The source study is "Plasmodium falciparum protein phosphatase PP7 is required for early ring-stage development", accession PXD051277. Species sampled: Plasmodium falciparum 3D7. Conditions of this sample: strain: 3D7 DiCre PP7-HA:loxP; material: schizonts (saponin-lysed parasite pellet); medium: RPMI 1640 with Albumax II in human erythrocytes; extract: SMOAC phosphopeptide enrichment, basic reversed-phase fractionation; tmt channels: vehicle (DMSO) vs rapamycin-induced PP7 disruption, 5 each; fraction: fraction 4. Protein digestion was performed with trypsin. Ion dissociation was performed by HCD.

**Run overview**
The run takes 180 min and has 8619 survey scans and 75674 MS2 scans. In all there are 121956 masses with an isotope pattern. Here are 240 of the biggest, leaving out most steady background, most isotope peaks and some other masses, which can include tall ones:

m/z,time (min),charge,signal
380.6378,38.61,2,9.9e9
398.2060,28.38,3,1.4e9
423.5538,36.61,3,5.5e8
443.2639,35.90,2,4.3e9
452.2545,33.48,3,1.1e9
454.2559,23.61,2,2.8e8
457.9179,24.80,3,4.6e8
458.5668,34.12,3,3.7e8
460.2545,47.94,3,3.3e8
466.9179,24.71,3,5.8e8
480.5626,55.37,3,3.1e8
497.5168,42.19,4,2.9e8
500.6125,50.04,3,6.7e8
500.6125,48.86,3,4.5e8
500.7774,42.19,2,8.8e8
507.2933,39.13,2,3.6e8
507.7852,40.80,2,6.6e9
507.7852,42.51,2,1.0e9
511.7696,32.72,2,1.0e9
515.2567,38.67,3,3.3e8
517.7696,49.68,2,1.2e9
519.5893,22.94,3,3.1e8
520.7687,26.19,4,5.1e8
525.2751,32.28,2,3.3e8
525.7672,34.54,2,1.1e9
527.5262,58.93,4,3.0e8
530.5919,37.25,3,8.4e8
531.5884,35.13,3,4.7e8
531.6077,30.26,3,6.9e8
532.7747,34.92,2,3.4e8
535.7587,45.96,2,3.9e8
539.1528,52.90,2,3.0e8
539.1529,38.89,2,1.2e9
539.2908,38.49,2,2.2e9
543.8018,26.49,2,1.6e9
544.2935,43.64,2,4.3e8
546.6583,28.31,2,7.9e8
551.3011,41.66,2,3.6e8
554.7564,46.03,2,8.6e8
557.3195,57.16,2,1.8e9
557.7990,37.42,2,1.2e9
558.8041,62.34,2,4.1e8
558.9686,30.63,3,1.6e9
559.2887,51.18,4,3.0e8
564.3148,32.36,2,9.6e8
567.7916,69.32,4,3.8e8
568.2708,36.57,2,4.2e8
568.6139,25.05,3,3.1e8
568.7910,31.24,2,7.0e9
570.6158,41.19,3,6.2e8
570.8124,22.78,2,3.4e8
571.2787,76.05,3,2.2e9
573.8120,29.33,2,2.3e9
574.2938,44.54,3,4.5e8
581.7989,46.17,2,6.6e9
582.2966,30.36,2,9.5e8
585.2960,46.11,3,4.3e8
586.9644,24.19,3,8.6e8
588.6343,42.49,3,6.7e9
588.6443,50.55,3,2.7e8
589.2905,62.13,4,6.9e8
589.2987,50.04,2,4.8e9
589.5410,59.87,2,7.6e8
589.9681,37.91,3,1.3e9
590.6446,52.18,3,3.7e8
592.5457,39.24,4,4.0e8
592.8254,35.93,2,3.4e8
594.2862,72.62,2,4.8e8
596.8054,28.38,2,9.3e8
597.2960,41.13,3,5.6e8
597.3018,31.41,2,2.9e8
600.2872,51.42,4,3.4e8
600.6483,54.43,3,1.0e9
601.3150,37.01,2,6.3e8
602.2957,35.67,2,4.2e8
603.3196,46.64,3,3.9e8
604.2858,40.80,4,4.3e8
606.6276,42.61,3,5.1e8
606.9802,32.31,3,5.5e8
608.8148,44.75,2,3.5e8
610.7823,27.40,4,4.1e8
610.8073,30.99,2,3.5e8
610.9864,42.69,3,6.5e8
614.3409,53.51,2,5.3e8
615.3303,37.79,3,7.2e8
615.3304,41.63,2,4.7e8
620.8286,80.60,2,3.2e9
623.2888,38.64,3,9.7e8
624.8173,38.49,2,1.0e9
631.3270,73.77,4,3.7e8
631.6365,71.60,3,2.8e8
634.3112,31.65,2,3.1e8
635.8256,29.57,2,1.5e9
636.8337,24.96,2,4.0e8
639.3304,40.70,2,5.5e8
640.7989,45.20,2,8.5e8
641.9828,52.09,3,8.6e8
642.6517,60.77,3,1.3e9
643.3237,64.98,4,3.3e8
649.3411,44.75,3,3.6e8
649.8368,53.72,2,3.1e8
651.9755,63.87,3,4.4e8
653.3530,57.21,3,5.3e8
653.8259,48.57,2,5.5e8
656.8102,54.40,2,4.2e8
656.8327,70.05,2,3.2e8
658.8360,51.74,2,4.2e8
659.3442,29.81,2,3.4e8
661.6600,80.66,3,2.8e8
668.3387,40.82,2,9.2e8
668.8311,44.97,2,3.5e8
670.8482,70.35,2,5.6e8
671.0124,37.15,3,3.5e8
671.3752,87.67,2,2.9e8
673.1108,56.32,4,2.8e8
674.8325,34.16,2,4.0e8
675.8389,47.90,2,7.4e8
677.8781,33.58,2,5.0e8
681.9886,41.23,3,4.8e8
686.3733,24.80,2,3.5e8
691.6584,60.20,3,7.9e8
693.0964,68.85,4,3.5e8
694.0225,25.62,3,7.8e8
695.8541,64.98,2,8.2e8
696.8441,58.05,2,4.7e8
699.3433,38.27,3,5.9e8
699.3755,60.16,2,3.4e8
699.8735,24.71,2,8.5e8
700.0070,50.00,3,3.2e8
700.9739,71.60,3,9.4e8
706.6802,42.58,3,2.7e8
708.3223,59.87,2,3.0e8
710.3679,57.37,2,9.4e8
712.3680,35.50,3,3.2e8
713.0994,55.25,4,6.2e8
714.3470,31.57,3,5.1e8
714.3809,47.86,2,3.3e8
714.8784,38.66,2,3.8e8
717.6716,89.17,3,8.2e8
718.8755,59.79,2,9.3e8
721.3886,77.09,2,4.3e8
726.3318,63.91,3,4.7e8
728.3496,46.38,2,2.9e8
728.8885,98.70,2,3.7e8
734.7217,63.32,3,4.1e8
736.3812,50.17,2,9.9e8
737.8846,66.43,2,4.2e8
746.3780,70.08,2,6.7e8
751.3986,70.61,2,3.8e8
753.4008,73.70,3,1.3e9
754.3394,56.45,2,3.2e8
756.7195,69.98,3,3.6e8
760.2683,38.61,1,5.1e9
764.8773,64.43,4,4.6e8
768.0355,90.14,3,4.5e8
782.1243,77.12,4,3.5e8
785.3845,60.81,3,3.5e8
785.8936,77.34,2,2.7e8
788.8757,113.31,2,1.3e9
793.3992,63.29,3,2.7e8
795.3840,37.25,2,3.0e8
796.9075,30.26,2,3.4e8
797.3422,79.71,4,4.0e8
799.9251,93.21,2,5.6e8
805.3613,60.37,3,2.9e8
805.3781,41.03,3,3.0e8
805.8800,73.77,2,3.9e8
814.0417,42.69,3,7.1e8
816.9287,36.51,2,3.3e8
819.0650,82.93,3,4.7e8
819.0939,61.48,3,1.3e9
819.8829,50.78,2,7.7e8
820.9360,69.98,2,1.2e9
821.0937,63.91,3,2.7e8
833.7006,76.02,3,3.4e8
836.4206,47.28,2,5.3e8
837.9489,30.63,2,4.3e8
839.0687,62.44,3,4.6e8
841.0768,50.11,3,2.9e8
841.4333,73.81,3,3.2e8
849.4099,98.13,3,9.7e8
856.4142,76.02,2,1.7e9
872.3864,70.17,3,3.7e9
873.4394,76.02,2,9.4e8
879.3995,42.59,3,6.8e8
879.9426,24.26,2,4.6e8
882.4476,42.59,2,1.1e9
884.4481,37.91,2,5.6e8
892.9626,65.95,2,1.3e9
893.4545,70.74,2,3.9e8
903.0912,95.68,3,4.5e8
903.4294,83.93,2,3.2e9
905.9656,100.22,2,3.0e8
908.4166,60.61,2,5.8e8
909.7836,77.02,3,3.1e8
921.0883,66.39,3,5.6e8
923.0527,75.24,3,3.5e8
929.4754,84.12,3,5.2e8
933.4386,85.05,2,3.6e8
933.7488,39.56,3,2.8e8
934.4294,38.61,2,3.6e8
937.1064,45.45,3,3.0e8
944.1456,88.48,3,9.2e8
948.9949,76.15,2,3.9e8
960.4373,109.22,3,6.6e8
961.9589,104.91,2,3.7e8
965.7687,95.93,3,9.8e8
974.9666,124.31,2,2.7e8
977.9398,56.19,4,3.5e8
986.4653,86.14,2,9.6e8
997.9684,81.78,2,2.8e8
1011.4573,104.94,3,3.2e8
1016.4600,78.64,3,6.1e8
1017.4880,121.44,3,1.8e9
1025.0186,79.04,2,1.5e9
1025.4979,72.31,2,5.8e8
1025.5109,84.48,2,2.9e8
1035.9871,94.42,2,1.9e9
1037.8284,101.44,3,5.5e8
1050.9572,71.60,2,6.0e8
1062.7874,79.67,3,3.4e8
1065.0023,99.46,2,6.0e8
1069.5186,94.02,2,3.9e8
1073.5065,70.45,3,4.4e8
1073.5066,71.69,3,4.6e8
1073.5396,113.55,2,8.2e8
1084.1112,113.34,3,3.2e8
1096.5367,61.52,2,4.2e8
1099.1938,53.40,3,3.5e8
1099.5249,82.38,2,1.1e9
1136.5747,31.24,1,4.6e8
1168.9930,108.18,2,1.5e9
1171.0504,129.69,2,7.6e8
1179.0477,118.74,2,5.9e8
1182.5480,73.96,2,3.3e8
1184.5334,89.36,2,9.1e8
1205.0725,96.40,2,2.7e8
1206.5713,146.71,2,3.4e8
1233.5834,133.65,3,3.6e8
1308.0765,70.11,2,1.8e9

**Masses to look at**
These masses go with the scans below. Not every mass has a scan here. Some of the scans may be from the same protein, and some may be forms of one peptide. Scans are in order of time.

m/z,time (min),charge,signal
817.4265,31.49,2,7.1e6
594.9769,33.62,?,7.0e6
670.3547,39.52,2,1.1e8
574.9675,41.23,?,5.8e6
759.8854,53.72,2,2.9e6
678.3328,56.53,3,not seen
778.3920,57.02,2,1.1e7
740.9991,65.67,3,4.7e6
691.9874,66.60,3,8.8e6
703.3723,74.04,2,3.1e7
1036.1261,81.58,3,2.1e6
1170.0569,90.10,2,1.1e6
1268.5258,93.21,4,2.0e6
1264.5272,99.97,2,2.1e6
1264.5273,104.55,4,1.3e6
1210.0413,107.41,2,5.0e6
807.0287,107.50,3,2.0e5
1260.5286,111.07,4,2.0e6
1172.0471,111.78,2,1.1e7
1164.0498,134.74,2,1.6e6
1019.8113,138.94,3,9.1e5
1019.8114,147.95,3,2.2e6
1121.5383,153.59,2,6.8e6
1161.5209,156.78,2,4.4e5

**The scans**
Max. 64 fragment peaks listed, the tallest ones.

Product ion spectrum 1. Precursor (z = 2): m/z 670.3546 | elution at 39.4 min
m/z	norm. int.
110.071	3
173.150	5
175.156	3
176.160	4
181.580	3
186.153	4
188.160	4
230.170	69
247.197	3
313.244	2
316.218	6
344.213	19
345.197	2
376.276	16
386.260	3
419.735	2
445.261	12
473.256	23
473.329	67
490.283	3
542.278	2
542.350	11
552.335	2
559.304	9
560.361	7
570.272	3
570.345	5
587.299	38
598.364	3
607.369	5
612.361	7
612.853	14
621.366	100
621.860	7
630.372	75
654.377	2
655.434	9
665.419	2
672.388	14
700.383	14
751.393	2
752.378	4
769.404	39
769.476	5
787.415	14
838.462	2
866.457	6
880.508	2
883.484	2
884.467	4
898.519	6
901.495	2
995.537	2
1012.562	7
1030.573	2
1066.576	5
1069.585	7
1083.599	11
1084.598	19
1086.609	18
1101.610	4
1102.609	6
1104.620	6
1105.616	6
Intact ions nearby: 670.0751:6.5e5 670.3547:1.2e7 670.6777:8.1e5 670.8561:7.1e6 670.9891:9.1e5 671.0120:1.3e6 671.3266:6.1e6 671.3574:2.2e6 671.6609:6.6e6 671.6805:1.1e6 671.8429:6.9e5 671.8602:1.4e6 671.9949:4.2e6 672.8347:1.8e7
Best hit: [TMT6plex]-NENIS[Phospho]PK[TMT6plex]
Chance of being right: 99%
From: Alternative splicing factor ASF-1, putative (PF3D7_1119800, Q8IIG9)
Ion assignments: 230.170 [tag ion] | 316.218 [a(1)] | 344.213 [b(1)] | 376.276 [y(1)] | 445.261 [a(2)] | 473.256 [b(2)] | 473.329 [y(2)] | 542.350 [y(3)-H3PO4] | 559.304 [a(3)] | 570.272 [b(3)-NH3] | 587.299 [b(3)] | 621.366 [p-H3PO4^2] | 655.434 [y(4)-H3PO4] | 672.388 [a(4)] | 700.383 [b(4)] | 769.404 [b(5)-H3PO4] | 769.476 [y(5)-H3PO4] | 866.457 [b(6)-H3PO4] | 898.519 [y(6)-H3PO4]

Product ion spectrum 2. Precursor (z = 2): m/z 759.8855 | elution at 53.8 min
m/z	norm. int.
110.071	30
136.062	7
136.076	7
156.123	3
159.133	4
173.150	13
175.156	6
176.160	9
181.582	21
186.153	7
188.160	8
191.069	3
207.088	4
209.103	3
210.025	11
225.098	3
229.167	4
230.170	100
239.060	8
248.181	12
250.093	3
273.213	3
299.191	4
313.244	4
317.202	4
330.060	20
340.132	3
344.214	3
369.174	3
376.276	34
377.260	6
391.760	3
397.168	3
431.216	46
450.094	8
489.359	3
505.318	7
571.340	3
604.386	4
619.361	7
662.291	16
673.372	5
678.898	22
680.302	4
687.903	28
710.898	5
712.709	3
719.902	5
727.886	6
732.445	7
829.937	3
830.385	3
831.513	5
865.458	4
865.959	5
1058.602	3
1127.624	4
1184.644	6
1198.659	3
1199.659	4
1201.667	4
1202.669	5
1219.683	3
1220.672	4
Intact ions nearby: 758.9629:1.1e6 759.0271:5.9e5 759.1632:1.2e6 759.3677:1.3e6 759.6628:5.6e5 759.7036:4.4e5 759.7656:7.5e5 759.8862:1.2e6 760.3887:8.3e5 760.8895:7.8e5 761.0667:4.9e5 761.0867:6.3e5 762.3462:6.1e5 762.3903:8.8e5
Best hit: [TMT6plex]-SGS[Phospho]M[Oxidation]VLNEK[TMT6plex]
Chance of being right: 50%
Alternatives: [TMT6plex]-S[Phospho]GSM[Oxidation]VLNEK[TMT6plex] (40%)
From: Plasmodium RESA N-terminal domain-containing protein (PF3D7_0402100, Q8I205)
Ion assignments (best match): 230.170 [tag ion] | 317.202 [b(1)] | 376.276 [y(1)] | 505.318 [y(2)] | 619.361 [y(3)] | 710.898 [p-H3PO4^2] | 727.886 [p-CH4SO^2] | 732.445 [y(4)] | 831.513 [y(5)]

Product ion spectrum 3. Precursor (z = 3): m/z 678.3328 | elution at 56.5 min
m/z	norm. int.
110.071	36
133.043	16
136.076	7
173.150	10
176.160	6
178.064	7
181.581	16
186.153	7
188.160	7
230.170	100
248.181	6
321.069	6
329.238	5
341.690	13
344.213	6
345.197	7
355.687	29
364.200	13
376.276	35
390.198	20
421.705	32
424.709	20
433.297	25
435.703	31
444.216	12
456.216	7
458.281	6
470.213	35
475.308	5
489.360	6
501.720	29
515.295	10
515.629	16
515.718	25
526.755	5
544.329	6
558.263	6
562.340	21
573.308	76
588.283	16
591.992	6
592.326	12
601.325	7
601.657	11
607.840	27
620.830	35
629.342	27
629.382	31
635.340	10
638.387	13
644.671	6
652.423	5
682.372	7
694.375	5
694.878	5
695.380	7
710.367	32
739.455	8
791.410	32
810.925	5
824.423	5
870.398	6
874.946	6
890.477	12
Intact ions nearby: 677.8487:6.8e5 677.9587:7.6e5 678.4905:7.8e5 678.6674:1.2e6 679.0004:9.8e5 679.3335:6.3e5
Best hit: [TMT6plex]-DLDHC[Carbamidomethyl]C[Carbamidomethyl]LVNDEGK[TMT6plex]
Chance of being right: 99%
From: Hypoxanthine phosphoribosyltransferase (PF3D7_1012400, Q8IJS1)
Ion assignments: 110.071 [immonium H] | 133.043 [immonium C(cam)] | 230.170 [tag ion] | 345.197 [b(1)] | 355.687 [b(4)^2] | 376.276 [y(1)] | 433.297 [y(2)] | 435.703 [b(5)^2] | 458.281 [b(2)] | 515.718 [b(6)^2] | 544.329 [y(3)-H2O] | 562.340 [y(3)] | 573.308 [b(3)] | 682.372 [a(4)] | 710.367 [b(4)] | 791.410 [y(5)] | 870.398 [b(5)] | 890.477 [y(6)]

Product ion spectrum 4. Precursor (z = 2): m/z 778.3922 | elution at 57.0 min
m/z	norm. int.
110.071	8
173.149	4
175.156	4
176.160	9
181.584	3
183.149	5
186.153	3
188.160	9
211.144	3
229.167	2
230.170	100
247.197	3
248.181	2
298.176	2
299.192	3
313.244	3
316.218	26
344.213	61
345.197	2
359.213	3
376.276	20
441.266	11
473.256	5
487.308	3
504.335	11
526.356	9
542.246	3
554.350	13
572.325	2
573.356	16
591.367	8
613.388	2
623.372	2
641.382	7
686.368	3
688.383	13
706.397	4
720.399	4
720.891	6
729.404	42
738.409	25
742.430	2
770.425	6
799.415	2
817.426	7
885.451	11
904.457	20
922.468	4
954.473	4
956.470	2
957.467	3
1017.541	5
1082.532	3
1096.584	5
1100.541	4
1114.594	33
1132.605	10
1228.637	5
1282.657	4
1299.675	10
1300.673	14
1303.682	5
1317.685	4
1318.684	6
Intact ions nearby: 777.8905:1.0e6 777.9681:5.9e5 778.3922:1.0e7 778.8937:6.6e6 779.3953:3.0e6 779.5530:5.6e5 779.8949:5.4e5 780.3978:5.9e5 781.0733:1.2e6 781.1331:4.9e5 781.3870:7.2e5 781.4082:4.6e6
Best hit: [TMT6plex]-NPLSEDS[Phospho]QK[TMT6plex]
Chance of being right: 99%
From: DNA damage-inducible protein 1, putative (PF3D7_1409300, Q8IM03)
Ion assignments: 183.149 [int(PL-CO)] | 211.144 [int(PL)] | 230.170 [tag ion] | 298.176 [int(PLS)] | 316.218 [a(1)] | 344.213 [b(1)] | 376.276 [y(1)] | 441.266 [b(2)] | 487.308 [y(2)-NH3] | 504.335 [y(2)] | 526.356 [a(3)] | 542.246 [int(PLSED)] | 554.350 [b(3)] | 573.356 [y(3)-H3PO4] | 613.388 [a(4)] | 623.372 [b(4)-H2O] | 641.382 [b(4)] | 688.383 [y(4)-H3PO4] | 729.404 [p-H3PO4^2] | 742.430 [a(5)] | 770.425 [b(5)] | 817.426 [y(5)-H3PO4] | 885.451 [b(6)] | 904.457 [y(6)-H3PO4] | 954.473 [b(7)-H3PO4] | 1017.541 [y(7)-H3PO4] | 1082.532 [b(8)-H3PO4] | 1114.594 [y(8)-H3PO4]

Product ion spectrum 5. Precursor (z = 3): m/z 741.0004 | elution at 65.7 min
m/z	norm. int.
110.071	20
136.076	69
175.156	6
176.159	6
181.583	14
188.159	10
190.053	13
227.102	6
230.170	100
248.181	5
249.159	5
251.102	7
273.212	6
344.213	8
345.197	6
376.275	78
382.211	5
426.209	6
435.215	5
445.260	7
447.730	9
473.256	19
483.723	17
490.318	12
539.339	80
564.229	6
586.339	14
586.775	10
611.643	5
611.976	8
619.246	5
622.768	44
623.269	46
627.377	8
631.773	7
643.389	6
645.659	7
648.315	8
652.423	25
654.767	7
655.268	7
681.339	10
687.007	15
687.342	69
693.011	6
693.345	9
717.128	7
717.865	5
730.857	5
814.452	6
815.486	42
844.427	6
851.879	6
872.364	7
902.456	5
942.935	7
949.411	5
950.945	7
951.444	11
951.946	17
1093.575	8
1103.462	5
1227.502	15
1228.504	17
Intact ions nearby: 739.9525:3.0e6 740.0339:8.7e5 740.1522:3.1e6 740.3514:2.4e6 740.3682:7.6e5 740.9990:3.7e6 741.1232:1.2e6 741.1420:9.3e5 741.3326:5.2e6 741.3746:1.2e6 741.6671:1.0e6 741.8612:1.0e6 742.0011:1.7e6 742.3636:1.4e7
Best hit: [Acetyl]-M[Oxidation]T[Phospho]ENRSRDYDYLYK[TMT6plex]
Chance of being right: 60%
Alternatives: [Acetyl]-M[Oxidation]TENRS[Phospho]RDYDYLYK[TMT6plex] (25%)
From: Ras-related protein Rab-1A (PF3D7_0513800, Q8I3W9)
Ion assignments (best match): 136.076 [immonium Y] | 190.053 [b(1)] | 230.170 [tag ion] | 376.275 [y(1)] | 539.339 [y(2)] | 652.423 [y(3)] | 654.767 [b(10)-H3PO4^2] | 655.268 [b(10)-H3PO4^2 iso1] | 717.865 [y(9)-NH3^2] | 815.486 [y(4)] | 1093.575 [y(6)]

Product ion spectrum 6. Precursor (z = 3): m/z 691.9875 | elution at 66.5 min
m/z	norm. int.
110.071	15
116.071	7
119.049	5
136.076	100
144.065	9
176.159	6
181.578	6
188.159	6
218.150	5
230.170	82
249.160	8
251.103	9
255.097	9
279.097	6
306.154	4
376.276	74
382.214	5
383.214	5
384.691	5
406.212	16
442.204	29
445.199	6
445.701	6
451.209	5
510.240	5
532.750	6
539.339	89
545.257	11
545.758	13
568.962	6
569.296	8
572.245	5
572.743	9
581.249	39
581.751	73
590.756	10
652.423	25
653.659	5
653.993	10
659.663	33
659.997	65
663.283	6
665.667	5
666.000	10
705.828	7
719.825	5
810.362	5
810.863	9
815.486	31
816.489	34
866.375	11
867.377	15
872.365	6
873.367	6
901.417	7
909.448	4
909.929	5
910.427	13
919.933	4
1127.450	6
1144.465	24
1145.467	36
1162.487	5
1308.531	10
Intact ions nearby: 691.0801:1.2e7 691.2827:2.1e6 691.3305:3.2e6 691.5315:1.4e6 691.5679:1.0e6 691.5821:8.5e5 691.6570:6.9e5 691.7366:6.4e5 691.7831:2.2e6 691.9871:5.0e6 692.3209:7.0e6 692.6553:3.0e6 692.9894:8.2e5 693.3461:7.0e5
Best hit: [Acetyl]-TENRS[Phospho]RDYDYLYK[TMT6plex]
Chance of being right: 80%
Alternatives: [Acetyl]-T[Phospho]ENRSRDYDYLYK[TMT6plex] (20%)
From: Ras-related protein Rab-1A (PF3D7_0513800, Q8I3W9)
Ion assignments (best match): 116.071 [a(1)] | 136.076 [immonium Y] | 144.065 [b(1)] | 230.170 [tag ion] | 255.097 [b(2)-H2O] | 376.276 [y(1)] | 384.691 [b(6)-H3PO4^2] | 442.204 [b(7)-H3PO4^2] | 539.339 [y(2)] | 581.249 [b(9)-H3PO4^2] | 652.423 [y(3)] | 815.486 [y(4)]

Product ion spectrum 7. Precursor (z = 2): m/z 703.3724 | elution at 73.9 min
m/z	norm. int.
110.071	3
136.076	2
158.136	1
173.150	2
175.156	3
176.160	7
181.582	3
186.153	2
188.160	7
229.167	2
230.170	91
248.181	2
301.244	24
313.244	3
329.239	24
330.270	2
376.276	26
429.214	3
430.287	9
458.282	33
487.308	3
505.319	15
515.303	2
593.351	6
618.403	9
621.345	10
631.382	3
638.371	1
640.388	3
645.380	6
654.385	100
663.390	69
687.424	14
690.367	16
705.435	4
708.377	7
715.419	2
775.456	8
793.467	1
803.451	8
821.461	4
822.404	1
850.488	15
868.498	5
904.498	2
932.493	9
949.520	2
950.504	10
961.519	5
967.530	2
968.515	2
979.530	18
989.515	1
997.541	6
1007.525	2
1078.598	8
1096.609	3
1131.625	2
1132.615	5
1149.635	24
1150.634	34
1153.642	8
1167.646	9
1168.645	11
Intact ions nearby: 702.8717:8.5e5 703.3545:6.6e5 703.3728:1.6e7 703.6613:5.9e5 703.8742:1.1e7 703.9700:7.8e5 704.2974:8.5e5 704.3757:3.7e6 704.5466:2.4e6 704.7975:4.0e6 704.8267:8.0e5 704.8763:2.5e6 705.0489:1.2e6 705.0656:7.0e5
Best hit: [TMT6plex]-VEYS[Phospho]IEK[TMT6plex]
Chance of being right: 99%
From: Alternative splicing factor ASF-1, putative (PF3D7_1119800, Q8IIG9)
Ion assignments: 136.076 [immonium Y] | 230.170 [tag ion] | 301.244 [a(1)] | 329.239 [b(1)] | 376.276 [y(1)] | 430.287 [a(2)] | 458.282 [b(2)] | 487.308 [y(2)-H2O] | 505.319 [y(2)] | 593.351 [a(3)] | 618.403 [y(3)] | 621.345 [b(3)] | 654.385 [p-H3PO4^2] | 687.424 [y(4)-H3PO4] | 690.367 [b(4)-H3PO4] | 803.451 [b(5)-H3PO4] | 850.488 [y(5)-H3PO4] | 932.493 [b(6)-H3PO4] | 979.530 [y(6)-H3PO4]

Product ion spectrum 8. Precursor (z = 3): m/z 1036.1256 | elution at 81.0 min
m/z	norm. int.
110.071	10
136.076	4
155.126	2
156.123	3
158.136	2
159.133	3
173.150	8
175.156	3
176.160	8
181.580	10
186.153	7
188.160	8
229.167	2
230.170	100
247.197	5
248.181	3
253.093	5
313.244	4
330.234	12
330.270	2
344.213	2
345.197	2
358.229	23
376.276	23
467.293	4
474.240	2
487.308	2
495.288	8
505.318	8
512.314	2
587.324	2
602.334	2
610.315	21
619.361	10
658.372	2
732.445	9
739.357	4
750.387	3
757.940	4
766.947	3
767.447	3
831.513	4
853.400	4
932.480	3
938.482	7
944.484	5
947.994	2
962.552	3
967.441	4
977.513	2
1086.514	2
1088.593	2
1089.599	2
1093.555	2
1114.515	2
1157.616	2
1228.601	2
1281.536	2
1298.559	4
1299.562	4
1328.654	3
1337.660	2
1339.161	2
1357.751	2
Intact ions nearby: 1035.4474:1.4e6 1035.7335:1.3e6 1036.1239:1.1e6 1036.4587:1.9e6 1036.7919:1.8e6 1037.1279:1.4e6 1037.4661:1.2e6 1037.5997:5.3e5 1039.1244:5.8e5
Best hit: [TMT6plex]-QHDENNFS[Phospho]DK[TMT6plex]S[Phospho]GS[Phospho]MVLNEK[TMT6plex]
Chance of being right: 98%
From: Plasmodium RESA N-terminal domain-containing protein (PF3D7_0402100, Q8I205)
Ion assignments: 110.071 [immonium H] | 230.170 [tag ion] | 330.234 [a(1)] | 358.229 [b(1)] | 376.276 [y(1)] | 467.293 [a(2)] | 487.308 [y(2)-H2O] | 495.288 [b(2)] | 505.318 [y(2)] | 602.334 [y(3)-NH3] | 610.315 [b(3)] | 619.361 [y(3)] | 732.445 [y(4)] | 739.357 [b(4)] | 831.513 [y(5)] | 853.400 [b(5)] | 962.552 [y(6)] | 967.441 [b(6)] | 1086.514 [a(7)] | 1088.593 [y(8)-H3PO4] | 1089.599 [y(8)-H3PO4 iso1] | 1114.515 [b(7)] | 1298.559 [b(9)-H3PO4] | 1299.562 [b(9)-H3PO4 iso1]

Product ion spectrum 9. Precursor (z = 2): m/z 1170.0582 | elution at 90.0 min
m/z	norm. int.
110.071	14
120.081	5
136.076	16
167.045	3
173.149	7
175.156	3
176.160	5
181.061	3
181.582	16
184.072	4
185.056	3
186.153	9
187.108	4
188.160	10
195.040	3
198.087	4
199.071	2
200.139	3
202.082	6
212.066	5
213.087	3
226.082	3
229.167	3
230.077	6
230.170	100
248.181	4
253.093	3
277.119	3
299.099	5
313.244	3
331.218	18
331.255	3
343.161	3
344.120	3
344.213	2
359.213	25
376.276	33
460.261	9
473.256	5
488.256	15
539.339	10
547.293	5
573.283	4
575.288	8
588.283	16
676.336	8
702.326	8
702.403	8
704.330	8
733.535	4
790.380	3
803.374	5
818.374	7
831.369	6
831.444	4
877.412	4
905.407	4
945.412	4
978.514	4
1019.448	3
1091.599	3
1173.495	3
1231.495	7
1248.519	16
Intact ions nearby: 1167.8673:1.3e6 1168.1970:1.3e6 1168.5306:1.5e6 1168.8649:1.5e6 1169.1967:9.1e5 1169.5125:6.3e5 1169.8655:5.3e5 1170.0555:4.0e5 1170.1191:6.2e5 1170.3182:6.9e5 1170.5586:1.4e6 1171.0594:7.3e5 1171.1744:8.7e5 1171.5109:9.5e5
Best hit: [TMT6plex]-EESENSNNDIFEYYK[TMT6plex]
Chance of being right: 99%
From: Plasmodium RESA N-terminal domain-containing protein (PF3D7_0402100, Q8I205)
Ion assignments: 120.081 [immonium F] | 136.076 [immonium Y] | 230.170 [tag ion] | 331.218 [a(1)] | 343.161 [int(NDI)] | 344.120 [int(NND)] | 359.213 [b(1)] | 376.276 [y(1)] | 460.261 [a(2)] | 488.256 [b(2)] | 539.339 [y(2)] | 547.293 [a(3)] | 575.288 [b(3)] | 676.336 [a(4)] | 702.403 [y(3)] | 704.330 [b(4)] | 790.380 [a(5)] | 818.374 [b(5)] | 831.444 [y(4)] | 877.412 [a(6)] | 905.407 [b(6)] | 978.514 [y(5)] | 1019.448 [b(7)] | 1091.599 [y(6)] | 1231.495 [b(9)-NH3] | 1248.519 [b(9)]

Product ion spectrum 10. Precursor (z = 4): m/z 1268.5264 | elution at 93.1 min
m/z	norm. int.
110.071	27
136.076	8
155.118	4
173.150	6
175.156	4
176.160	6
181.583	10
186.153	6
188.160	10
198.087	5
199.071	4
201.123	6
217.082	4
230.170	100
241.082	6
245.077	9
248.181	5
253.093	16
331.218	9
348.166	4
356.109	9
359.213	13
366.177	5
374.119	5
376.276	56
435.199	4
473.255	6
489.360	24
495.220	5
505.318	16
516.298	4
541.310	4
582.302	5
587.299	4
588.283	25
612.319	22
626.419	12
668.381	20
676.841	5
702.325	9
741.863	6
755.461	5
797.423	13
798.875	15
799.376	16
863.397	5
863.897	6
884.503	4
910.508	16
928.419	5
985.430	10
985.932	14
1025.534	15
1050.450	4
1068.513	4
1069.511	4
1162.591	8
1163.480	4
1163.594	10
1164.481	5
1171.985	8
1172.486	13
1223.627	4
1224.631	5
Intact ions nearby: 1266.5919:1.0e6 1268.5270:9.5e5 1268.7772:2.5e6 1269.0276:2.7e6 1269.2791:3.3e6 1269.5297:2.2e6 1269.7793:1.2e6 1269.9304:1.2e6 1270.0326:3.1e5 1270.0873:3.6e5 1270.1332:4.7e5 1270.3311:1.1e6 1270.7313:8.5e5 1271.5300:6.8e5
Best hit: [TMT6plex]-ENDK[TMT6plex]YDEEDEEDEEDIEEDNM[Oxidation]NYM[Oxidation]DS[Phospho]IHDLEYEK[TMT6plex]
Chance of being right: 60%
Alternatives: [TMT6plex]-ENDK[TMT6plex]YDEEDEEDEEDIEEDNM[Oxidation]NY[Phospho]M[Oxidation]DSIHDLEYEK[TMT6plex] (30%)
From: Plasmodium RESA N-terminal domain-containing protein (PF3D7_0402100, Q8I205)
Ion assignments (best match): 110.071 [immonium H] | 136.076 [immonium Y] | 217.082 [int(DE-CO)] | 230.170 [tag ion] | 245.077 [int(DE)] | 253.093 [int(HD)] | 331.218 [a(1)] | 356.109 [int(DEE-H2O)] | 359.213 [b(1)] | 366.177 [int(IHD)] | 374.119 [int(DEE)] | 376.276 [y(1)] | 473.255 [b(2)] | 495.220 [int(HDLE)] | 505.318 [y(2)] | 588.283 [b(3)] | 612.319 [b(6)^2] | 668.381 [y(3)] | 676.841 [b(7)^2] | 797.423 [y(4)] | 798.875 [b(9)^2] | 799.376 [b(9)^2 iso1] | 863.397 [b(10)^2] | 863.897 [b(10)^2 iso1] | 910.508 [y(5)] | 985.430 [b(12)^2] | 985.932 [b(12)^2 iso1] | 1025.534 [y(6)] | 1162.591 [y(7)] | 1163.480 [b(15)-NH3^2] | 1163.594 [y(7) iso1] | 1171.985 [b(15)^2] | 1172.486 [b(15)^2 iso1] | 1223.627 [b(6)] | 1224.631 [b(6) iso1]

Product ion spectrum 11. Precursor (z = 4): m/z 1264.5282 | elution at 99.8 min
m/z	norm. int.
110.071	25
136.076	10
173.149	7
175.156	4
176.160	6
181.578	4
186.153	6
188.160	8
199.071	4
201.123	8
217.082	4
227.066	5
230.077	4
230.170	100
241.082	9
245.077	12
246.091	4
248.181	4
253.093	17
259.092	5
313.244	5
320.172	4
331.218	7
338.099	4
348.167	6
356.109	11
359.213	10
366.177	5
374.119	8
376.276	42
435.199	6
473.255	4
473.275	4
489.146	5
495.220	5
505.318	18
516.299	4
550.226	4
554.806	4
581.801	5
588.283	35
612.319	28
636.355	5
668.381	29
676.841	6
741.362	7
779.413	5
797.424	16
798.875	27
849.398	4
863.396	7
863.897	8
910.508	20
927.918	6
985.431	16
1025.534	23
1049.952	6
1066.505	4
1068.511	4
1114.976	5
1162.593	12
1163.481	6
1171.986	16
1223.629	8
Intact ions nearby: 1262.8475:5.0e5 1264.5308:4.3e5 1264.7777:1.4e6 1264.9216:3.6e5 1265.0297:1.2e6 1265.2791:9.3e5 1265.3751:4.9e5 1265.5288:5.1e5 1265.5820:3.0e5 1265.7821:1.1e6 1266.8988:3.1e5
Best hit: [TMT6plex]-ENDK[TMT6plex]YDEEDEEDEEDIEEDNMNY[Phospho]M[Oxidation]DSIHDLEYEK[TMT6plex]
Chance of being right: 45%
Alternatives: [TMT6plex]-ENDK[TMT6plex]YDEEDEEDEEDIEEDNM[Oxidation]NY[Phospho]MDSIHDLEYEK[TMT6plex] (35%); [TMT6plex]-ENDK[TMT6plex]YDEEDEEDEEDIEEDNM[Oxidation]NYMDS[Phospho]IHDLEYEK[TMT6plex] (20%)
From: Plasmodium RESA N-terminal domain-containing protein (PF3D7_0402100, Q8I205)
Ion assignments (best match): 110.071 [immonium H] | 136.076 [immonium Y] | 201.123 [int(SI)] | 217.082 [int(DE-CO)] | 227.066 [int(DE-H2O)] | 230.077 [int(ND)] | 230.170 [tag ion] | 241.082 [int(EE-H2O)] | 245.077 [int(DE)] | 246.091 [int(NM)] | 253.093 [int(HD)] | 259.092 [int(EE)] | 331.218 [a(1)] | 356.109 [int(DEE-H2O)] | 359.213 [b(1)] | 366.177 [int(IHD)] | 374.119 [int(DEE)] | 376.276 [y(1)] | 473.255 [b(2)] | 473.275 [b(4)^2] | 489.146 [int(DEED)] | 495.220 [int(HDLE)] | 505.318 [y(2)] | 554.806 [b(5)^2] | 581.801 [y(7)^2] | 588.283 [b(3)] | 612.319 [b(6)^2] | 636.355 [int(DK[TMT6plex]Y)] | 668.381 [y(3)] | 676.841 [b(7)^2] | 741.362 [b(8)^2] | 779.413 [y(4)-H2O] | 797.424 [y(4)] | 798.875 [b(9)^2] | 863.396 [b(10)^2] | 863.897 [b(10)^2 iso1] | 910.508 [y(5)] | 927.918 [b(11)^2] | 985.431 [b(12)^2] | 1025.534 [y(6)] | 1049.952 [b(13)^2] | 1162.593 [y(7)] | 1163.481 [b(15)-NH3^2] | 1171.986 [b(15)^2] | 1223.629 [b(6)]

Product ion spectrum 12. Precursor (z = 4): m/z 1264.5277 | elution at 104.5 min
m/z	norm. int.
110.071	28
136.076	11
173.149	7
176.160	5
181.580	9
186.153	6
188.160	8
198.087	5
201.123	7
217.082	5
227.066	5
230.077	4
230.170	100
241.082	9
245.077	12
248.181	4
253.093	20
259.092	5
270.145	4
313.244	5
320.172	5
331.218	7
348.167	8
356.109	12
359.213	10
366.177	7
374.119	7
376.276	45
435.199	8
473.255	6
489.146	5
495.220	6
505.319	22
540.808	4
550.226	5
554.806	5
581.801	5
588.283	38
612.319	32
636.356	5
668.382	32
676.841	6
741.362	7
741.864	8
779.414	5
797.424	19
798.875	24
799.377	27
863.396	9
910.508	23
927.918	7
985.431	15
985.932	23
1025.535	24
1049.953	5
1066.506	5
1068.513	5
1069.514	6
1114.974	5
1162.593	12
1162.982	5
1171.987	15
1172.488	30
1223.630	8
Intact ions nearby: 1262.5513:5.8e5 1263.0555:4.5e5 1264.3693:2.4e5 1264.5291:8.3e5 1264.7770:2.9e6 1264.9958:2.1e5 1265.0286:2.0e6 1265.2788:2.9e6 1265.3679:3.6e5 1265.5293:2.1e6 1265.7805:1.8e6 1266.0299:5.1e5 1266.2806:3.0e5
Best hit: [TMT6plex]-ENDK[TMT6plex]YDEEDEEDEEDIEEDNMNY[Phospho]M[Oxidation]DSIHDLEYEK[TMT6plex]
Chance of being right: 35%
Alternatives: [TMT6plex]-ENDK[TMT6plex]YDEEDEEDEEDIEEDNM[Oxidation]NYMDS[Phospho]IHDLEYEK[TMT6plex] (35%); [TMT6plex]-ENDK[TMT6plex]YDEEDEEDEEDIEEDNM[Oxidation]NY[Phospho]MDSIHDLEYEK[TMT6plex] (30%)
From: Plasmodium RESA N-terminal domain-containing protein (PF3D7_0402100, Q8I205)
Ion assignments (best match): 110.071 [immonium H] | 136.076 [immonium Y] | 201.123 [int(SI)] | 217.082 [int(DE-CO)] | 227.066 [int(DE-H2O)] | 230.077 [int(ND)] | 230.170 [tag ion] | 241.082 [int(EE-H2O)] | 245.077 [int(DE)] | 253.093 [int(HD)] | 259.092 [int(EE)] | 331.218 [a(1)] | 356.109 [int(DEE-H2O)] | 359.213 [b(1)] | 366.177 [int(IHD)] | 374.119 [int(DEE)] | 376.276 [y(1)] | 473.255 [b(2)] | 489.146 [int(DEED)] | 495.220 [int(HDLE)] | 505.319 [y(2)] | 554.806 [b(5)^2] | 581.801 [y(7)^2] | 588.283 [b(3)] | 612.319 [b(6)^2] | 636.356 [int(DK[TMT6plex]Y)] | 668.382 [y(3)] | 676.841 [b(7)^2] | 741.362 [b(8)^2] | 741.864 [b(8)^2 iso1] | 779.414 [y(4)-H2O] | 797.424 [y(4)] | 798.875 [b(9)^2] | 799.377 [b(9)^2 iso1] | 863.396 [b(10)^2] | 910.508 [y(5)] | 927.918 [b(11)^2] | 985.431 [b(12)^2] | 985.932 [b(12)^2 iso1] | 1025.535 [y(6)] | 1049.953 [b(13)^2] | 1162.593 [y(7)] | 1162.982 [b(15)-H2O^2] | 1171.987 [b(15)^2] | 1172.488 [b(15)^2 iso1] | 1223.630 [b(6)]

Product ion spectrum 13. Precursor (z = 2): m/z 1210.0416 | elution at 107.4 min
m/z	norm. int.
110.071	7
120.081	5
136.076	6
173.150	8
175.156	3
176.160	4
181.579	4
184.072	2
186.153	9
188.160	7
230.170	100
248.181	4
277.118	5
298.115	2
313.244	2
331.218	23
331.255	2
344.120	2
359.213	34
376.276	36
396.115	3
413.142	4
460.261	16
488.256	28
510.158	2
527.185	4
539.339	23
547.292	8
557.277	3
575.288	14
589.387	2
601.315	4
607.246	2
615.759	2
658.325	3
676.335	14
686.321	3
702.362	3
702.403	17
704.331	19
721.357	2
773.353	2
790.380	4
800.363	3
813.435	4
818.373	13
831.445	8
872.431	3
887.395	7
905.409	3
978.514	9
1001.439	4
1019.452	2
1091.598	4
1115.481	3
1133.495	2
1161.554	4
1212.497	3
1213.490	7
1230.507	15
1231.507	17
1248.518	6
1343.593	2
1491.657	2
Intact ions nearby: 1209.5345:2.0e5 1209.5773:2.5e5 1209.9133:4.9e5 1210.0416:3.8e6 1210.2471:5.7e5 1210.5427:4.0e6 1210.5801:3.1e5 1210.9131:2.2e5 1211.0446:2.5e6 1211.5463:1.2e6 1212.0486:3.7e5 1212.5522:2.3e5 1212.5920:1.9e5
Against scan 9, the neutral mass is about 79.97 Da heavier. Recurring here: that scan's b(4), b(5), y(1), y(2), y(3), y(4), y(5) and y(6).
Best hit: [TMT6plex]-EESENS[Phospho]NNDIFEYYK[TMT6plex]
Chance of being right: 99%
From: Plasmodium RESA N-terminal domain-containing protein (PF3D7_0402100, Q8I205)
Ion assignments: 120.081 [immonium F] | 136.076 [immonium Y] | 230.170 [tag ion] | 277.118 [int(FE)] | 331.218 [a(1)] | 344.120 [int(NND)] | 359.213 [b(1)] | 376.276 [y(1)] | 460.261 [a(2)] | 488.256 [b(2)] | 539.339 [y(2)] | 547.292 [a(3)] | 557.277 [b(3)-H2O] | 575.288 [b(3)] | 676.335 [a(4)] | 686.321 [b(4)-H2O] | 702.403 [y(3)] | 704.331 [b(4)] | 790.380 [a(5)] | 800.363 [b(5)-H2O] | 813.435 [y(4)-H2O] | 818.373 [b(5)] | 831.445 [y(4)] | 887.395 [b(6)-H3PO4] | 978.514 [y(5)] | 1001.439 [b(7)-H3PO4] | 1091.598 [y(6)] | 1115.481 [b(8)-H3PO4] | 1230.507 [b(9)-H3PO4] | 1231.507 [b(9)-H3PO4 iso1] | 1343.593 [b(10)-H3PO4]

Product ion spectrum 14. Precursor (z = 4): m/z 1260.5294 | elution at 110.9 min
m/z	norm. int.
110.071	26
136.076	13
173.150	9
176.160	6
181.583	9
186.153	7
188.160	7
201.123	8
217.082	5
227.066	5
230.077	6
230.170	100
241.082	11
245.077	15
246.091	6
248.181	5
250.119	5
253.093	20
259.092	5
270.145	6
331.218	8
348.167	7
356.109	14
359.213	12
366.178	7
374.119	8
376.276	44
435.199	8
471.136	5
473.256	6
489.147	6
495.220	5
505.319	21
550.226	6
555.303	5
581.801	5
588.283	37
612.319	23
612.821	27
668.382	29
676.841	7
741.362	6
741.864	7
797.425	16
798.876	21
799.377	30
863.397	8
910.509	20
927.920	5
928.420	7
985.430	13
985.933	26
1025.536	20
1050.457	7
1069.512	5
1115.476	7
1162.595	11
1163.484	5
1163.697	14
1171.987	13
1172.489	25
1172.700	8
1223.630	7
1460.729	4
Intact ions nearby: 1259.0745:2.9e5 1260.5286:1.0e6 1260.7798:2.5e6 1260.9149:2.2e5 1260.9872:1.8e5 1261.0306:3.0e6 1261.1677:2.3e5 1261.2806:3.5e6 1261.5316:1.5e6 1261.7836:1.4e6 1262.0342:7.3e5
Best hit: [TMT6plex]-ENDK[TMT6plex]YDEEDEEDEEDIEEDNMNY[Phospho]MDSIHDLEYEK[TMT6plex]
Chance of being right: 60%
Alternatives: [TMT6plex]-ENDK[TMT6plex]YDEEDEEDEEDIEEDNMNYMDS[Phospho]IHDLEYEK[TMT6plex] (40%)
From: Plasmodium RESA N-terminal domain-containing protein (PF3D7_0402100, Q8I205)
Ion assignments (best match): 110.071 [immonium H] | 136.076 [immonium Y] | 201.123 [int(SI)] | 217.082 [int(DE-CO)] | 227.066 [int(DE-H2O)] | 230.077 [int(ND)] | 230.170 [tag ion] | 241.082 [int(EE-H2O)] | 245.077 [int(DE)] | 246.091 [int(NM)] | 253.093 [int(HD)] | 259.092 [int(EE)] | 331.218 [a(1)] | 356.109 [int(DEE-H2O)] | 359.213 [b(1)] | 366.178 [int(IHD)] | 374.119 [int(DEE)] | 376.276 [y(1)] | 473.256 [b(2)] | 489.147 [int(DEED)] | 495.220 [int(HDLE)] | 505.319 [y(2)] | 581.801 [y(7)^2] | 588.283 [b(3)] | 612.319 [b(6)^2] | 612.821 [b(6)^2 iso1] | 668.382 [y(3)] | 676.841 [b(7)^2] | 741.362 [b(8)^2] | 741.864 [b(8)^2 iso1] | 797.425 [y(4)] | 798.876 [b(9)^2] | 799.377 [b(9)^2 iso1] | 863.397 [b(10)^2] | 910.509 [y(5)] | 927.920 [b(11)^2] | 928.420 [b(11)^2 iso1] | 985.430 [b(12)^2] | 985.933 [b(12)^2 iso1] | 1025.536 [y(6)] | 1162.595 [y(7)] | 1163.484 [y(16)^2] | 1171.987 [b(15)^2] | 1172.489 [b(15)^2 iso1] | 1223.630 [b(6)]

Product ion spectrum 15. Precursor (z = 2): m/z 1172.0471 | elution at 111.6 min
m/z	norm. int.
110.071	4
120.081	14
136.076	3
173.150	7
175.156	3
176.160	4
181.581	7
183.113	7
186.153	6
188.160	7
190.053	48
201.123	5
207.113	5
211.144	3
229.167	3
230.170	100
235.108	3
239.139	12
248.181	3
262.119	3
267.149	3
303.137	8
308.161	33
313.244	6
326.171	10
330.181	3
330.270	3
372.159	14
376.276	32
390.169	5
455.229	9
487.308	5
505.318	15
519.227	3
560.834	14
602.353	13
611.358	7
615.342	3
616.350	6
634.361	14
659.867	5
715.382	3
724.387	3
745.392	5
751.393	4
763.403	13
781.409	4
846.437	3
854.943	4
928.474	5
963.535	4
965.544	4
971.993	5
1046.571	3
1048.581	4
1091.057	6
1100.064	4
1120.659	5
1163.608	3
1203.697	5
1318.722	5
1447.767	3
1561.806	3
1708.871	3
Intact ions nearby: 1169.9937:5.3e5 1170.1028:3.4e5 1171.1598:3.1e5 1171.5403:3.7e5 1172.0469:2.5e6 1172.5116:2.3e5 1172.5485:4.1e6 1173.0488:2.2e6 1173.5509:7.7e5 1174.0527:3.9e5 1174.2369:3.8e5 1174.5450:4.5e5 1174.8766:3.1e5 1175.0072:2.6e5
Best hit: [Acetyl]-M[Oxidation]ISFFNEDT[Phospho]K[TMT6plex]EEEK[TMT6plex]
Chance of being right: 99%
From: Ribonuclease H2 subunit C, putative (PF3D7_0915200, Q8I300)
Ion assignments: 120.081 [immonium F] | 183.113 [int(IS-H2O)] | 190.053 [b(1)] | 201.123 [int(IS)] | 207.113 [int(SF-CO)] | 230.170 [tag ion] | 235.108 [int(SF)] | 239.139 [b(2)-CH4SO] | 262.119 [int(FN)] | 303.137 [b(2)] | 326.171 [b(3)-CH4SO] | 372.159 [b(3)-H2O] | 376.276 [y(1)] | 390.169 [b(3)] | 487.308 [y(2)-H2O] | 505.318 [y(2)] | 519.227 [b(4)-H2O] | 616.350 [y(3)-H2O] | 634.361 [y(3)] | 659.867 [y(7)-H3PO4^2] | 724.387 [y(8)-H3PO4^2] | 745.392 [y(4)-H2O] | 763.403 [y(4)] | 781.409 [y(9)-H3PO4^2] | 854.943 [y(10)-H3PO4^2] | 928.474 [y(11)-H3PO4^2] | 971.993 [y(12)-H3PO4^2] | 1120.659 [y(5)] | 1203.697 [y(6)-H3PO4] | 1318.722 [y(7)-H3PO4] | 1447.767 [y(8)-H3PO4] | 1561.806 [y(9)-H3PO4] | 1708.871 [y(10)-H3PO4]

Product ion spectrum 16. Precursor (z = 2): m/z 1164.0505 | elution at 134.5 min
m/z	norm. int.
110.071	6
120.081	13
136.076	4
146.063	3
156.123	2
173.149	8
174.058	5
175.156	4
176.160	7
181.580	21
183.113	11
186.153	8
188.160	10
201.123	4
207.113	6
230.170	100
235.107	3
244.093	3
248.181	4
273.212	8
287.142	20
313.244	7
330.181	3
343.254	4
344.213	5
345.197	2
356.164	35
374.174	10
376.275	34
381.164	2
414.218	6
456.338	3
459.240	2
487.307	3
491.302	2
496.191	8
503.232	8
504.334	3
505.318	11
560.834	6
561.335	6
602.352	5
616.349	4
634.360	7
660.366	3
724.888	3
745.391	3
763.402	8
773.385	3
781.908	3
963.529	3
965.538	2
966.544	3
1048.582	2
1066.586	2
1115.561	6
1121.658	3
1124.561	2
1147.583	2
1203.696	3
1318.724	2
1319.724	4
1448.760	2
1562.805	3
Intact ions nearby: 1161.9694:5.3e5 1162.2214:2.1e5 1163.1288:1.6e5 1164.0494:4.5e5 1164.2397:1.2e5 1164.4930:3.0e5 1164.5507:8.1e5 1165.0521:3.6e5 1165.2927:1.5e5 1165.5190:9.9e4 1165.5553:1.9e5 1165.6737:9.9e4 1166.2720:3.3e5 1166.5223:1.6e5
Relative to scan 15, this peptide measures about 15.99 Da lighter. Recurring here: scan 15's y(1), y(2), y(3) and y(4). Shifted by that mass: scan 15's b(1) to 174.058, b(2) to 287.142, b(3) to 374.174.
Best hit: [Acetyl]-MISFFNEDT[Phospho]K[TMT6plex]EEEK[TMT6plex]
Chance of being right: 99%
From: Ribonuclease H2 subunit C, putative (PF3D7_0915200, Q8I300)
Ion assignments: 120.081 [immonium F] | 146.063 [a(1)] | 174.058 [b(1)] | 230.170 [tag ion] | 287.142 [b(2)] | 356.164 [b(3)-H2O] | 374.174 [b(3)] | 376.275 [y(1)] | 487.307 [y(2)-H2O] | 503.232 [b(4)-H2O] | 505.318 [y(2)] | 616.349 [y(3)-H2O] | 634.360 [y(3)] | 745.391 [y(4)-H2O] | 763.402 [y(4)] | 1203.696 [y(6)-H3PO4] | 1318.724 [y(7)-H3PO4]

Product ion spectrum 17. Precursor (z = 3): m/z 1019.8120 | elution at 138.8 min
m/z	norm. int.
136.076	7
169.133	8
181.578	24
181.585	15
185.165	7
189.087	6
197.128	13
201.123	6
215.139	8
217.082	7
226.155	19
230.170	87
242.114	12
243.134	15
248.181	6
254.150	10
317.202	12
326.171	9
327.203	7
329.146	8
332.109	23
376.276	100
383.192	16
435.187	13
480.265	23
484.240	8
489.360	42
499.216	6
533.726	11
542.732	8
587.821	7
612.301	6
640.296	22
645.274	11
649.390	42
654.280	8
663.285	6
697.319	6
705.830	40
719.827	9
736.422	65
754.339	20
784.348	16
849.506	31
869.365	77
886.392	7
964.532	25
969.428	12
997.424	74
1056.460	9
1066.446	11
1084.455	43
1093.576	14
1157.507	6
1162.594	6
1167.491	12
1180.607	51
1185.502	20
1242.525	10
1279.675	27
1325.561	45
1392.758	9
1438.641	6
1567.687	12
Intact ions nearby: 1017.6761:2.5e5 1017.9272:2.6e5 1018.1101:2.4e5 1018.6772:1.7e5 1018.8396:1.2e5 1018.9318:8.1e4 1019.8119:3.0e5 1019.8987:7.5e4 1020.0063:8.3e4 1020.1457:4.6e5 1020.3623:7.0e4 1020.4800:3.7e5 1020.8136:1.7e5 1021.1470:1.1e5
Best hit: [TMT6plex]-SYC[Carbamidomethyl]NDQSTGT[Phospho]LEIVSEDLSC[Carbamidomethyl]LK[TMT6plex]
Chance of being right: 99%
From: Hypoxanthine phosphoribosyltransferase (PF3D7_1012400, Q8IJS1)
Ion assignments: 136.076 [immonium Y] | 189.087 [int(ST)] | 201.123 [int(LS)] | 215.139 [int(LE-CO)] | 217.082 [int(SE)] | 230.170 [tag ion] | 243.134 [int(LE)] | 317.202 [b(1)] | 332.109 [int(SED)] | 376.276 [y(1)] | 480.265 [b(2)] | 489.360 [y(2)] | 612.301 [a(3)] | 640.296 [b(3)] | 649.390 [y(3)] | 736.422 [y(4)] | 754.339 [b(4)] | 849.506 [y(5)] | 869.365 [b(5)] | 964.532 [y(6)] | 969.428 [a(6)] | 997.424 [b(6)] | 1056.460 [a(7)] | 1066.446 [b(7)-H2O] | 1084.455 [b(7)] | 1093.576 [y(7)] | 1157.507 [a(8)] | 1162.594 [y(8)-H2O] | 1167.491 [b(8)-H2O] | 1180.607 [y(8)] | 1185.502 [b(8)] | 1242.525 [b(9)] | 1279.675 [y(9)] | 1325.561 [b(10)-H3PO4] | 1392.758 [y(10)] | 1438.641 [b(11)-H3PO4] | 1567.687 [b(12)-H3PO4]

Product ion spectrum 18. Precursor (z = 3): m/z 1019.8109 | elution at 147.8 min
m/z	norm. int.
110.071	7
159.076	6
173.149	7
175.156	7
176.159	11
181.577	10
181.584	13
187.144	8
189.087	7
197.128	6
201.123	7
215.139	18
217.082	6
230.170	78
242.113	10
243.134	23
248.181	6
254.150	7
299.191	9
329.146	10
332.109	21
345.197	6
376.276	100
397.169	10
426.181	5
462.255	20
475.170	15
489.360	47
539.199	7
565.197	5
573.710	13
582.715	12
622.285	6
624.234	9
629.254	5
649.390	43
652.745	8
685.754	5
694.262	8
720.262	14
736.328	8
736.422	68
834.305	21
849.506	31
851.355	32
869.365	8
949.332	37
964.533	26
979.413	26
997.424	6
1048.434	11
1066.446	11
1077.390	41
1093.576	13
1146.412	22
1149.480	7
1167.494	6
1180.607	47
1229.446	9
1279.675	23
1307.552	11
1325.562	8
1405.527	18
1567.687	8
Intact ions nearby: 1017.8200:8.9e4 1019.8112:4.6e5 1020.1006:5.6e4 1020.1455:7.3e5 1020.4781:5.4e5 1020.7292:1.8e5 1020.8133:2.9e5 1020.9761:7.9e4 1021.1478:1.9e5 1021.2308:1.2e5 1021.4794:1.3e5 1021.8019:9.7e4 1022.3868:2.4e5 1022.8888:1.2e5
Same precursor as scan 17, but 9 min later. A modification may sit on another residue here, which would move the fragments between the two sites. Shared peaks include that scan's y(2), y(3), y(4), y(5), y(6), y(7), y(8) and y(9).
Best hit: [TMT6plex]-S[Phospho]YC[Carbamidomethyl]NDQSTGTLEIVSEDLSC[Carbamidomethyl]LK[TMT6plex]
Chance of being right: 99%
From: Hypoxanthine phosphoribosyltransferase (PF3D7_1012400, Q8IJS1)
Ion assignments: 159.076 [int(TG)] | 187.144 [int(TL-CO)] | 189.087 [int(ST)] | 197.128 [int(TL-H2O)] | 201.123 [int(LS)] | 215.139 [int(TL)] | 217.082 [int(SE)] | 230.170 [tag ion] | 243.134 [int(LE)] | 332.109 [int(SED)] | 376.276 [y(1)] | 397.169 [b(1)] | 462.255 [b(2)-H3PO4] | 489.360 [y(2)] | 622.285 [b(3)-H3PO4] | 649.390 [y(3)] | 720.262 [b(3)] | 736.328 [b(4)-H3PO4] | 736.422 [y(4)] | 834.305 [b(4)] | 849.506 [y(5)] | 851.355 [b(5)-H3PO4] | 949.332 [b(5)] | 964.533 [y(6)] | 979.413 [b(6)-H3PO4] | 1066.446 [b(7)-H3PO4] | 1077.390 [b(6)] | 1093.576 [y(7)] | 1146.412 [b(7)-H2O] | 1167.494 [b(8)-H3PO4] | 1180.607 [y(8)] | 1279.675 [y(9)] | 1325.562 [b(10)-H3PO4] | 1405.527 [b(10)-H2O] | 1567.687 [b(12)-H3PO4]

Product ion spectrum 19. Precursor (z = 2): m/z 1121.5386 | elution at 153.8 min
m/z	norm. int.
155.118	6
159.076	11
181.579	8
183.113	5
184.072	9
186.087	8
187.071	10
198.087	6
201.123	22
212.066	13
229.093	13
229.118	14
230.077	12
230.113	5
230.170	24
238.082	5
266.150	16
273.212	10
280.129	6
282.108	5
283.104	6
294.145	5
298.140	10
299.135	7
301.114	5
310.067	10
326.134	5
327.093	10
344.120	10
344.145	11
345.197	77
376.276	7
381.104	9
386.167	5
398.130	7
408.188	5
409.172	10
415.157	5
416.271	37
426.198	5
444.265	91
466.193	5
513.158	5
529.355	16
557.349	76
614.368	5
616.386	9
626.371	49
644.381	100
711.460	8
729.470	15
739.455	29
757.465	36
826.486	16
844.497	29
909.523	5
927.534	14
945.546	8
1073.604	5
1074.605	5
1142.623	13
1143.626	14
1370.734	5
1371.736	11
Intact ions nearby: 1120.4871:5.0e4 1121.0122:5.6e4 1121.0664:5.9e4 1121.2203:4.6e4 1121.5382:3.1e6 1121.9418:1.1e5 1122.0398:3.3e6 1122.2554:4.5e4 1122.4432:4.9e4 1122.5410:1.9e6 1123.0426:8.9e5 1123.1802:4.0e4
Best hit: [TMT6plex]-DVISISTQS[Phospho]IDIDANNDL
Chance of being right: 99%
From: DNA damage-inducible protein 1, putative (PF3D7_1409300, Q8IM03)
Ion assignments: 159.076 [int(DA-CO)] | 183.113 [int(IS-H2O)] | 186.087 [int(AN)] | 187.071 [int(DA)] | 201.123 [int(IS)] | 229.093 [int(NN)] | 229.118 [y(2)-H2O] | 230.077 [int(ND)] | 230.113 [int(TQ)] | 230.170 [tag ion] | 301.114 [int(DAN)] | 344.120 [int(NND)] | 344.145 [y(3)-NH3] | 345.197 [b(1)] | 415.157 [int(DANN)] | 416.271 [a(2)] | 444.265 [b(2)] | 529.355 [a(3)] | 557.349 [b(3)] | 616.386 [a(4)] | 626.371 [b(4)-H2O] | 644.381 [b(4)] | 729.470 [a(5)] | 739.455 [b(5)-H2O] | 757.465 [b(5)] | 826.486 [b(6)-H2O] | 844.497 [b(6)] | 927.534 [b(7)-H2O] | 945.546 [b(7)] | 1073.604 [b(8)] | 1074.605 [b(8) iso1] | 1142.623 [b(9)-H3PO4] | 1143.626 [b(9)-H3PO4 iso1] | 1370.734 [b(11)-H3PO4]

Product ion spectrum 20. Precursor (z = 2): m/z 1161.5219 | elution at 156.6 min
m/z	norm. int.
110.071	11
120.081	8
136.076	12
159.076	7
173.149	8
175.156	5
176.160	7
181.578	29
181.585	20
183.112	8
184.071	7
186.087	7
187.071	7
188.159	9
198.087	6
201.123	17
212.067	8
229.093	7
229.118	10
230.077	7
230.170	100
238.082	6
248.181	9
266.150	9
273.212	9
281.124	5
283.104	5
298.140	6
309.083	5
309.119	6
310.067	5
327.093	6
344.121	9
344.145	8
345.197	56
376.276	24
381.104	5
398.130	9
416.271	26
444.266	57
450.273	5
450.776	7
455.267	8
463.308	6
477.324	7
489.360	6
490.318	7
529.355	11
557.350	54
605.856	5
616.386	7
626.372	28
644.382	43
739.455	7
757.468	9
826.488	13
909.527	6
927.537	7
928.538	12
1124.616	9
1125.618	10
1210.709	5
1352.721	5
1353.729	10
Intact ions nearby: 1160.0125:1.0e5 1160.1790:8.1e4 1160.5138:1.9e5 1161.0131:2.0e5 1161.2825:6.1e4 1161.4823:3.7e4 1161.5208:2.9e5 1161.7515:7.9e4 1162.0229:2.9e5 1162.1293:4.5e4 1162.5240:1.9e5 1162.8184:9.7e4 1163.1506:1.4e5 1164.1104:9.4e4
Against scan 19, the neutral mass is about 79.97 Da heavier. The peaks in common include scan 19's b(1), b(2), b(3), b(4) and b(5).
Best hit: [TMT6plex]-DVISIS[Phospho]TQS[Phospho]IDIDANNDL
Chance of being right: 75%
Alternatives: [TMT6plex]-DVISIST[Phospho]QS[Phospho]IDIDANNDL (15%)
From: DNA damage-inducible protein 1, putative (PF3D7_1409300, Q8IM03)
Ion assignments (best match): 229.118 [y(2)-H2O] | 230.170 [tag ion] | 344.121 [int(NND)] | 344.145 [y(3)-NH3] | 345.197 [b(1)] | 416.271 [a(2)] | 444.266 [b(2)] | 529.355 [a(3)] | 557.350 [b(3)] | 616.386 [a(4)] | 626.372 [b(4)-H2O] | 644.382 [b(4)] | 739.455 [b(5)-H2O] | 757.468 [b(5)] | 826.488 [b(6)-H3PO4] | 927.537 [b(7)-H3PO4]

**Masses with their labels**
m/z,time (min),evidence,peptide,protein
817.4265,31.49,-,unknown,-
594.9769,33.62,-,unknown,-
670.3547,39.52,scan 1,[TMT6plex]-NENIS[Phospho]PK[TMT6plex],"Alternative splicing factor ASF-1, putative (Q8IIG9)"
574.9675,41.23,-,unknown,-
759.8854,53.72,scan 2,[TMT6plex]-SGS[Phospho]M[Oxidation]VLNEK[TMT6plex] (site uncertain),Plasmodium RESA N-terminal domain-containing protein (Q8I205)
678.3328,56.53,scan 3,[TMT6plex]-DLDHC[Carbamidomethyl]C[Carbamidomethyl]LVNDEGK[TMT6plex],Hypoxanthine phosphoribosyltransferase (Q8IJS1)
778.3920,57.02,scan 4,[TMT6plex]-NPLSEDS[Phospho]QK[TMT6plex],"DNA damage-inducible protein 1, putative (Q8IM03)"
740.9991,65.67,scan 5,[Acetyl]-M[Oxidation]T[Phospho]ENRSRDYDYLYK[TMT6plex] (site uncertain),Ras-related protein Rab-1A (Q8I3W9)
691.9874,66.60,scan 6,[Acetyl]-TENRS[Phospho]RDYDYLYK[TMT6plex] (site uncertain),Ras-related protein Rab-1A (Q8I3W9)
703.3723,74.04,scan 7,[TMT6plex]-VEYS[Phospho]IEK[TMT6plex],"Alternative splicing factor ASF-1, putative (Q8IIG9)"
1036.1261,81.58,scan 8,[TMT6plex]-QHDENNFS[Phospho]DK[TMT6plex]S[Phospho]GS[Phospho]MVLNEK[TMT6plex],Plasmodium RESA N-terminal domain-containing protein (Q8I205)
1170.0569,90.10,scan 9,[TMT6plex]-EESENSNNDIFEYYK[TMT6plex],Plasmodium RESA N-terminal domain-containing protein (Q8I205)
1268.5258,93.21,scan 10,[TMT6plex]-ENDK[TMT6plex]YDEEDEEDEEDIEEDNM[Oxidation]NYM[Oxidation]DS[Phospho]IHDLEYEK[TMT6plex] (site uncertain),Plasmodium RESA N-terminal domain-containing protein (Q8I205)
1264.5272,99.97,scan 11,[TMT6plex]-ENDK[TMT6plex]YDEEDEEDEEDIEEDNMNY[Phospho]M[Oxidation]DSIHDLEYEK[TMT6plex] (site uncertain),Plasmodium RESA N-terminal domain-containing protein (Q8I205)
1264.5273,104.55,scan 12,[TMT6plex]-ENDK[TMT6plex]YDEEDEEDEEDIEEDNMNY[Phospho]M[Oxidation]DSIHDLEYEK[TMT6plex] (site uncertain),Plasmodium RESA N-terminal domain-containing protein (Q8I205)
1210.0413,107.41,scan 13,[TMT6plex]-EESENS[Phospho]NNDIFEYYK[TMT6plex],Plasmodium RESA N-terminal domain-containing protein (Q8I205)
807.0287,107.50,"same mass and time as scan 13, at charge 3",[TMT6plex]-EESENS[Phospho]NNDIFEYYK[TMT6plex],Plasmodium RESA N-terminal domain-containing protein (Q8I205)
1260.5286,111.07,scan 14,[TMT6plex]-ENDK[TMT6plex]YDEEDEEDEEDIEEDNMNY[Phospho]MDSIHDLEYEK[TMT6plex] (site uncertain),Plasmodium RESA N-terminal domain-containing protein (Q8I205)
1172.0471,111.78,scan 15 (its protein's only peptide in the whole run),[Acetyl]-M[Oxidation]ISFFNEDT[Phospho]K[TMT6plex]EEEK[TMT6plex],"Ribonuclease H2 subunit C, putative (Q8I300) (rests on one peptide)"
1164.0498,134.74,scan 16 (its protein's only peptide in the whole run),[Acetyl]-MISFFNEDT[Phospho]K[TMT6plex]EEEK[TMT6plex],"Ribonuclease H2 subunit C, putative (Q8I300) (rests on one peptide)"
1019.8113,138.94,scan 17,[TMT6plex]-SYC[Carbamidomethyl]NDQSTGT[Phospho]LEIVSEDLSC[Carbamidomethyl]LK[TMT6plex],Hypoxanthine phosphoribosyltransferase (Q8IJS1)
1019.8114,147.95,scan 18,[TMT6plex]-S[Phospho]YC[Carbamidomethyl]NDQSTGTLEIVSEDLSC[Carbamidomethyl]LK[TMT6plex],Hypoxanthine phosphoribosyltransferase (Q8IJS1)
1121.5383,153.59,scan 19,[TMT6plex]-DVISISTQS[Phospho]IDIDANNDL,"DNA damage-inducible protein 1, putative (Q8IM03)"
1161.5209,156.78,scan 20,[TMT6plex]-DVISIS[Phospho]TQS[Phospho]IDIDANNDL (site uncertain),"DNA damage-inducible protein 1, putative (Q8IM03)"

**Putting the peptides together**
- Scans 1 and 7: 2 peptides of Alternative splicing factor ASF-1, putative (PF3D7_1119800, Q8IIG9). These scans cover residues 81-87 and 191-197 of its 200 residues.
- Scans 2, 8, 9, 10, 11, 12, 13 and 14: 4 peptides of Plasmodium RESA N-terminal domain-containing protein (PF3D7_0402100, Q8I205). These scans cover residues 92-106, 114-132 and 340-373 of its 575 residues.
- Scans 3, 17 and 18: 2 peptides of Hypoxanthine phosphoribosyltransferase (PF3D7_1012400, Q8IJS1). These scans cover residues 115-136 and 211-223 of its 231 residues.
- Scans 4, 19 and 20: 2 peptides of DNA damage-inducible protein 1, putative (PF3D7_1409300, Q8IM03). These scans cover residues 206-214 and 365-382 of its 382 residues.
- Scans 5 and 6: 2 peptides of Ras-related protein Rab-1A (PF3D7_0513800, Q8I3W9). These scans cover residues 1-14 of its 207 residues.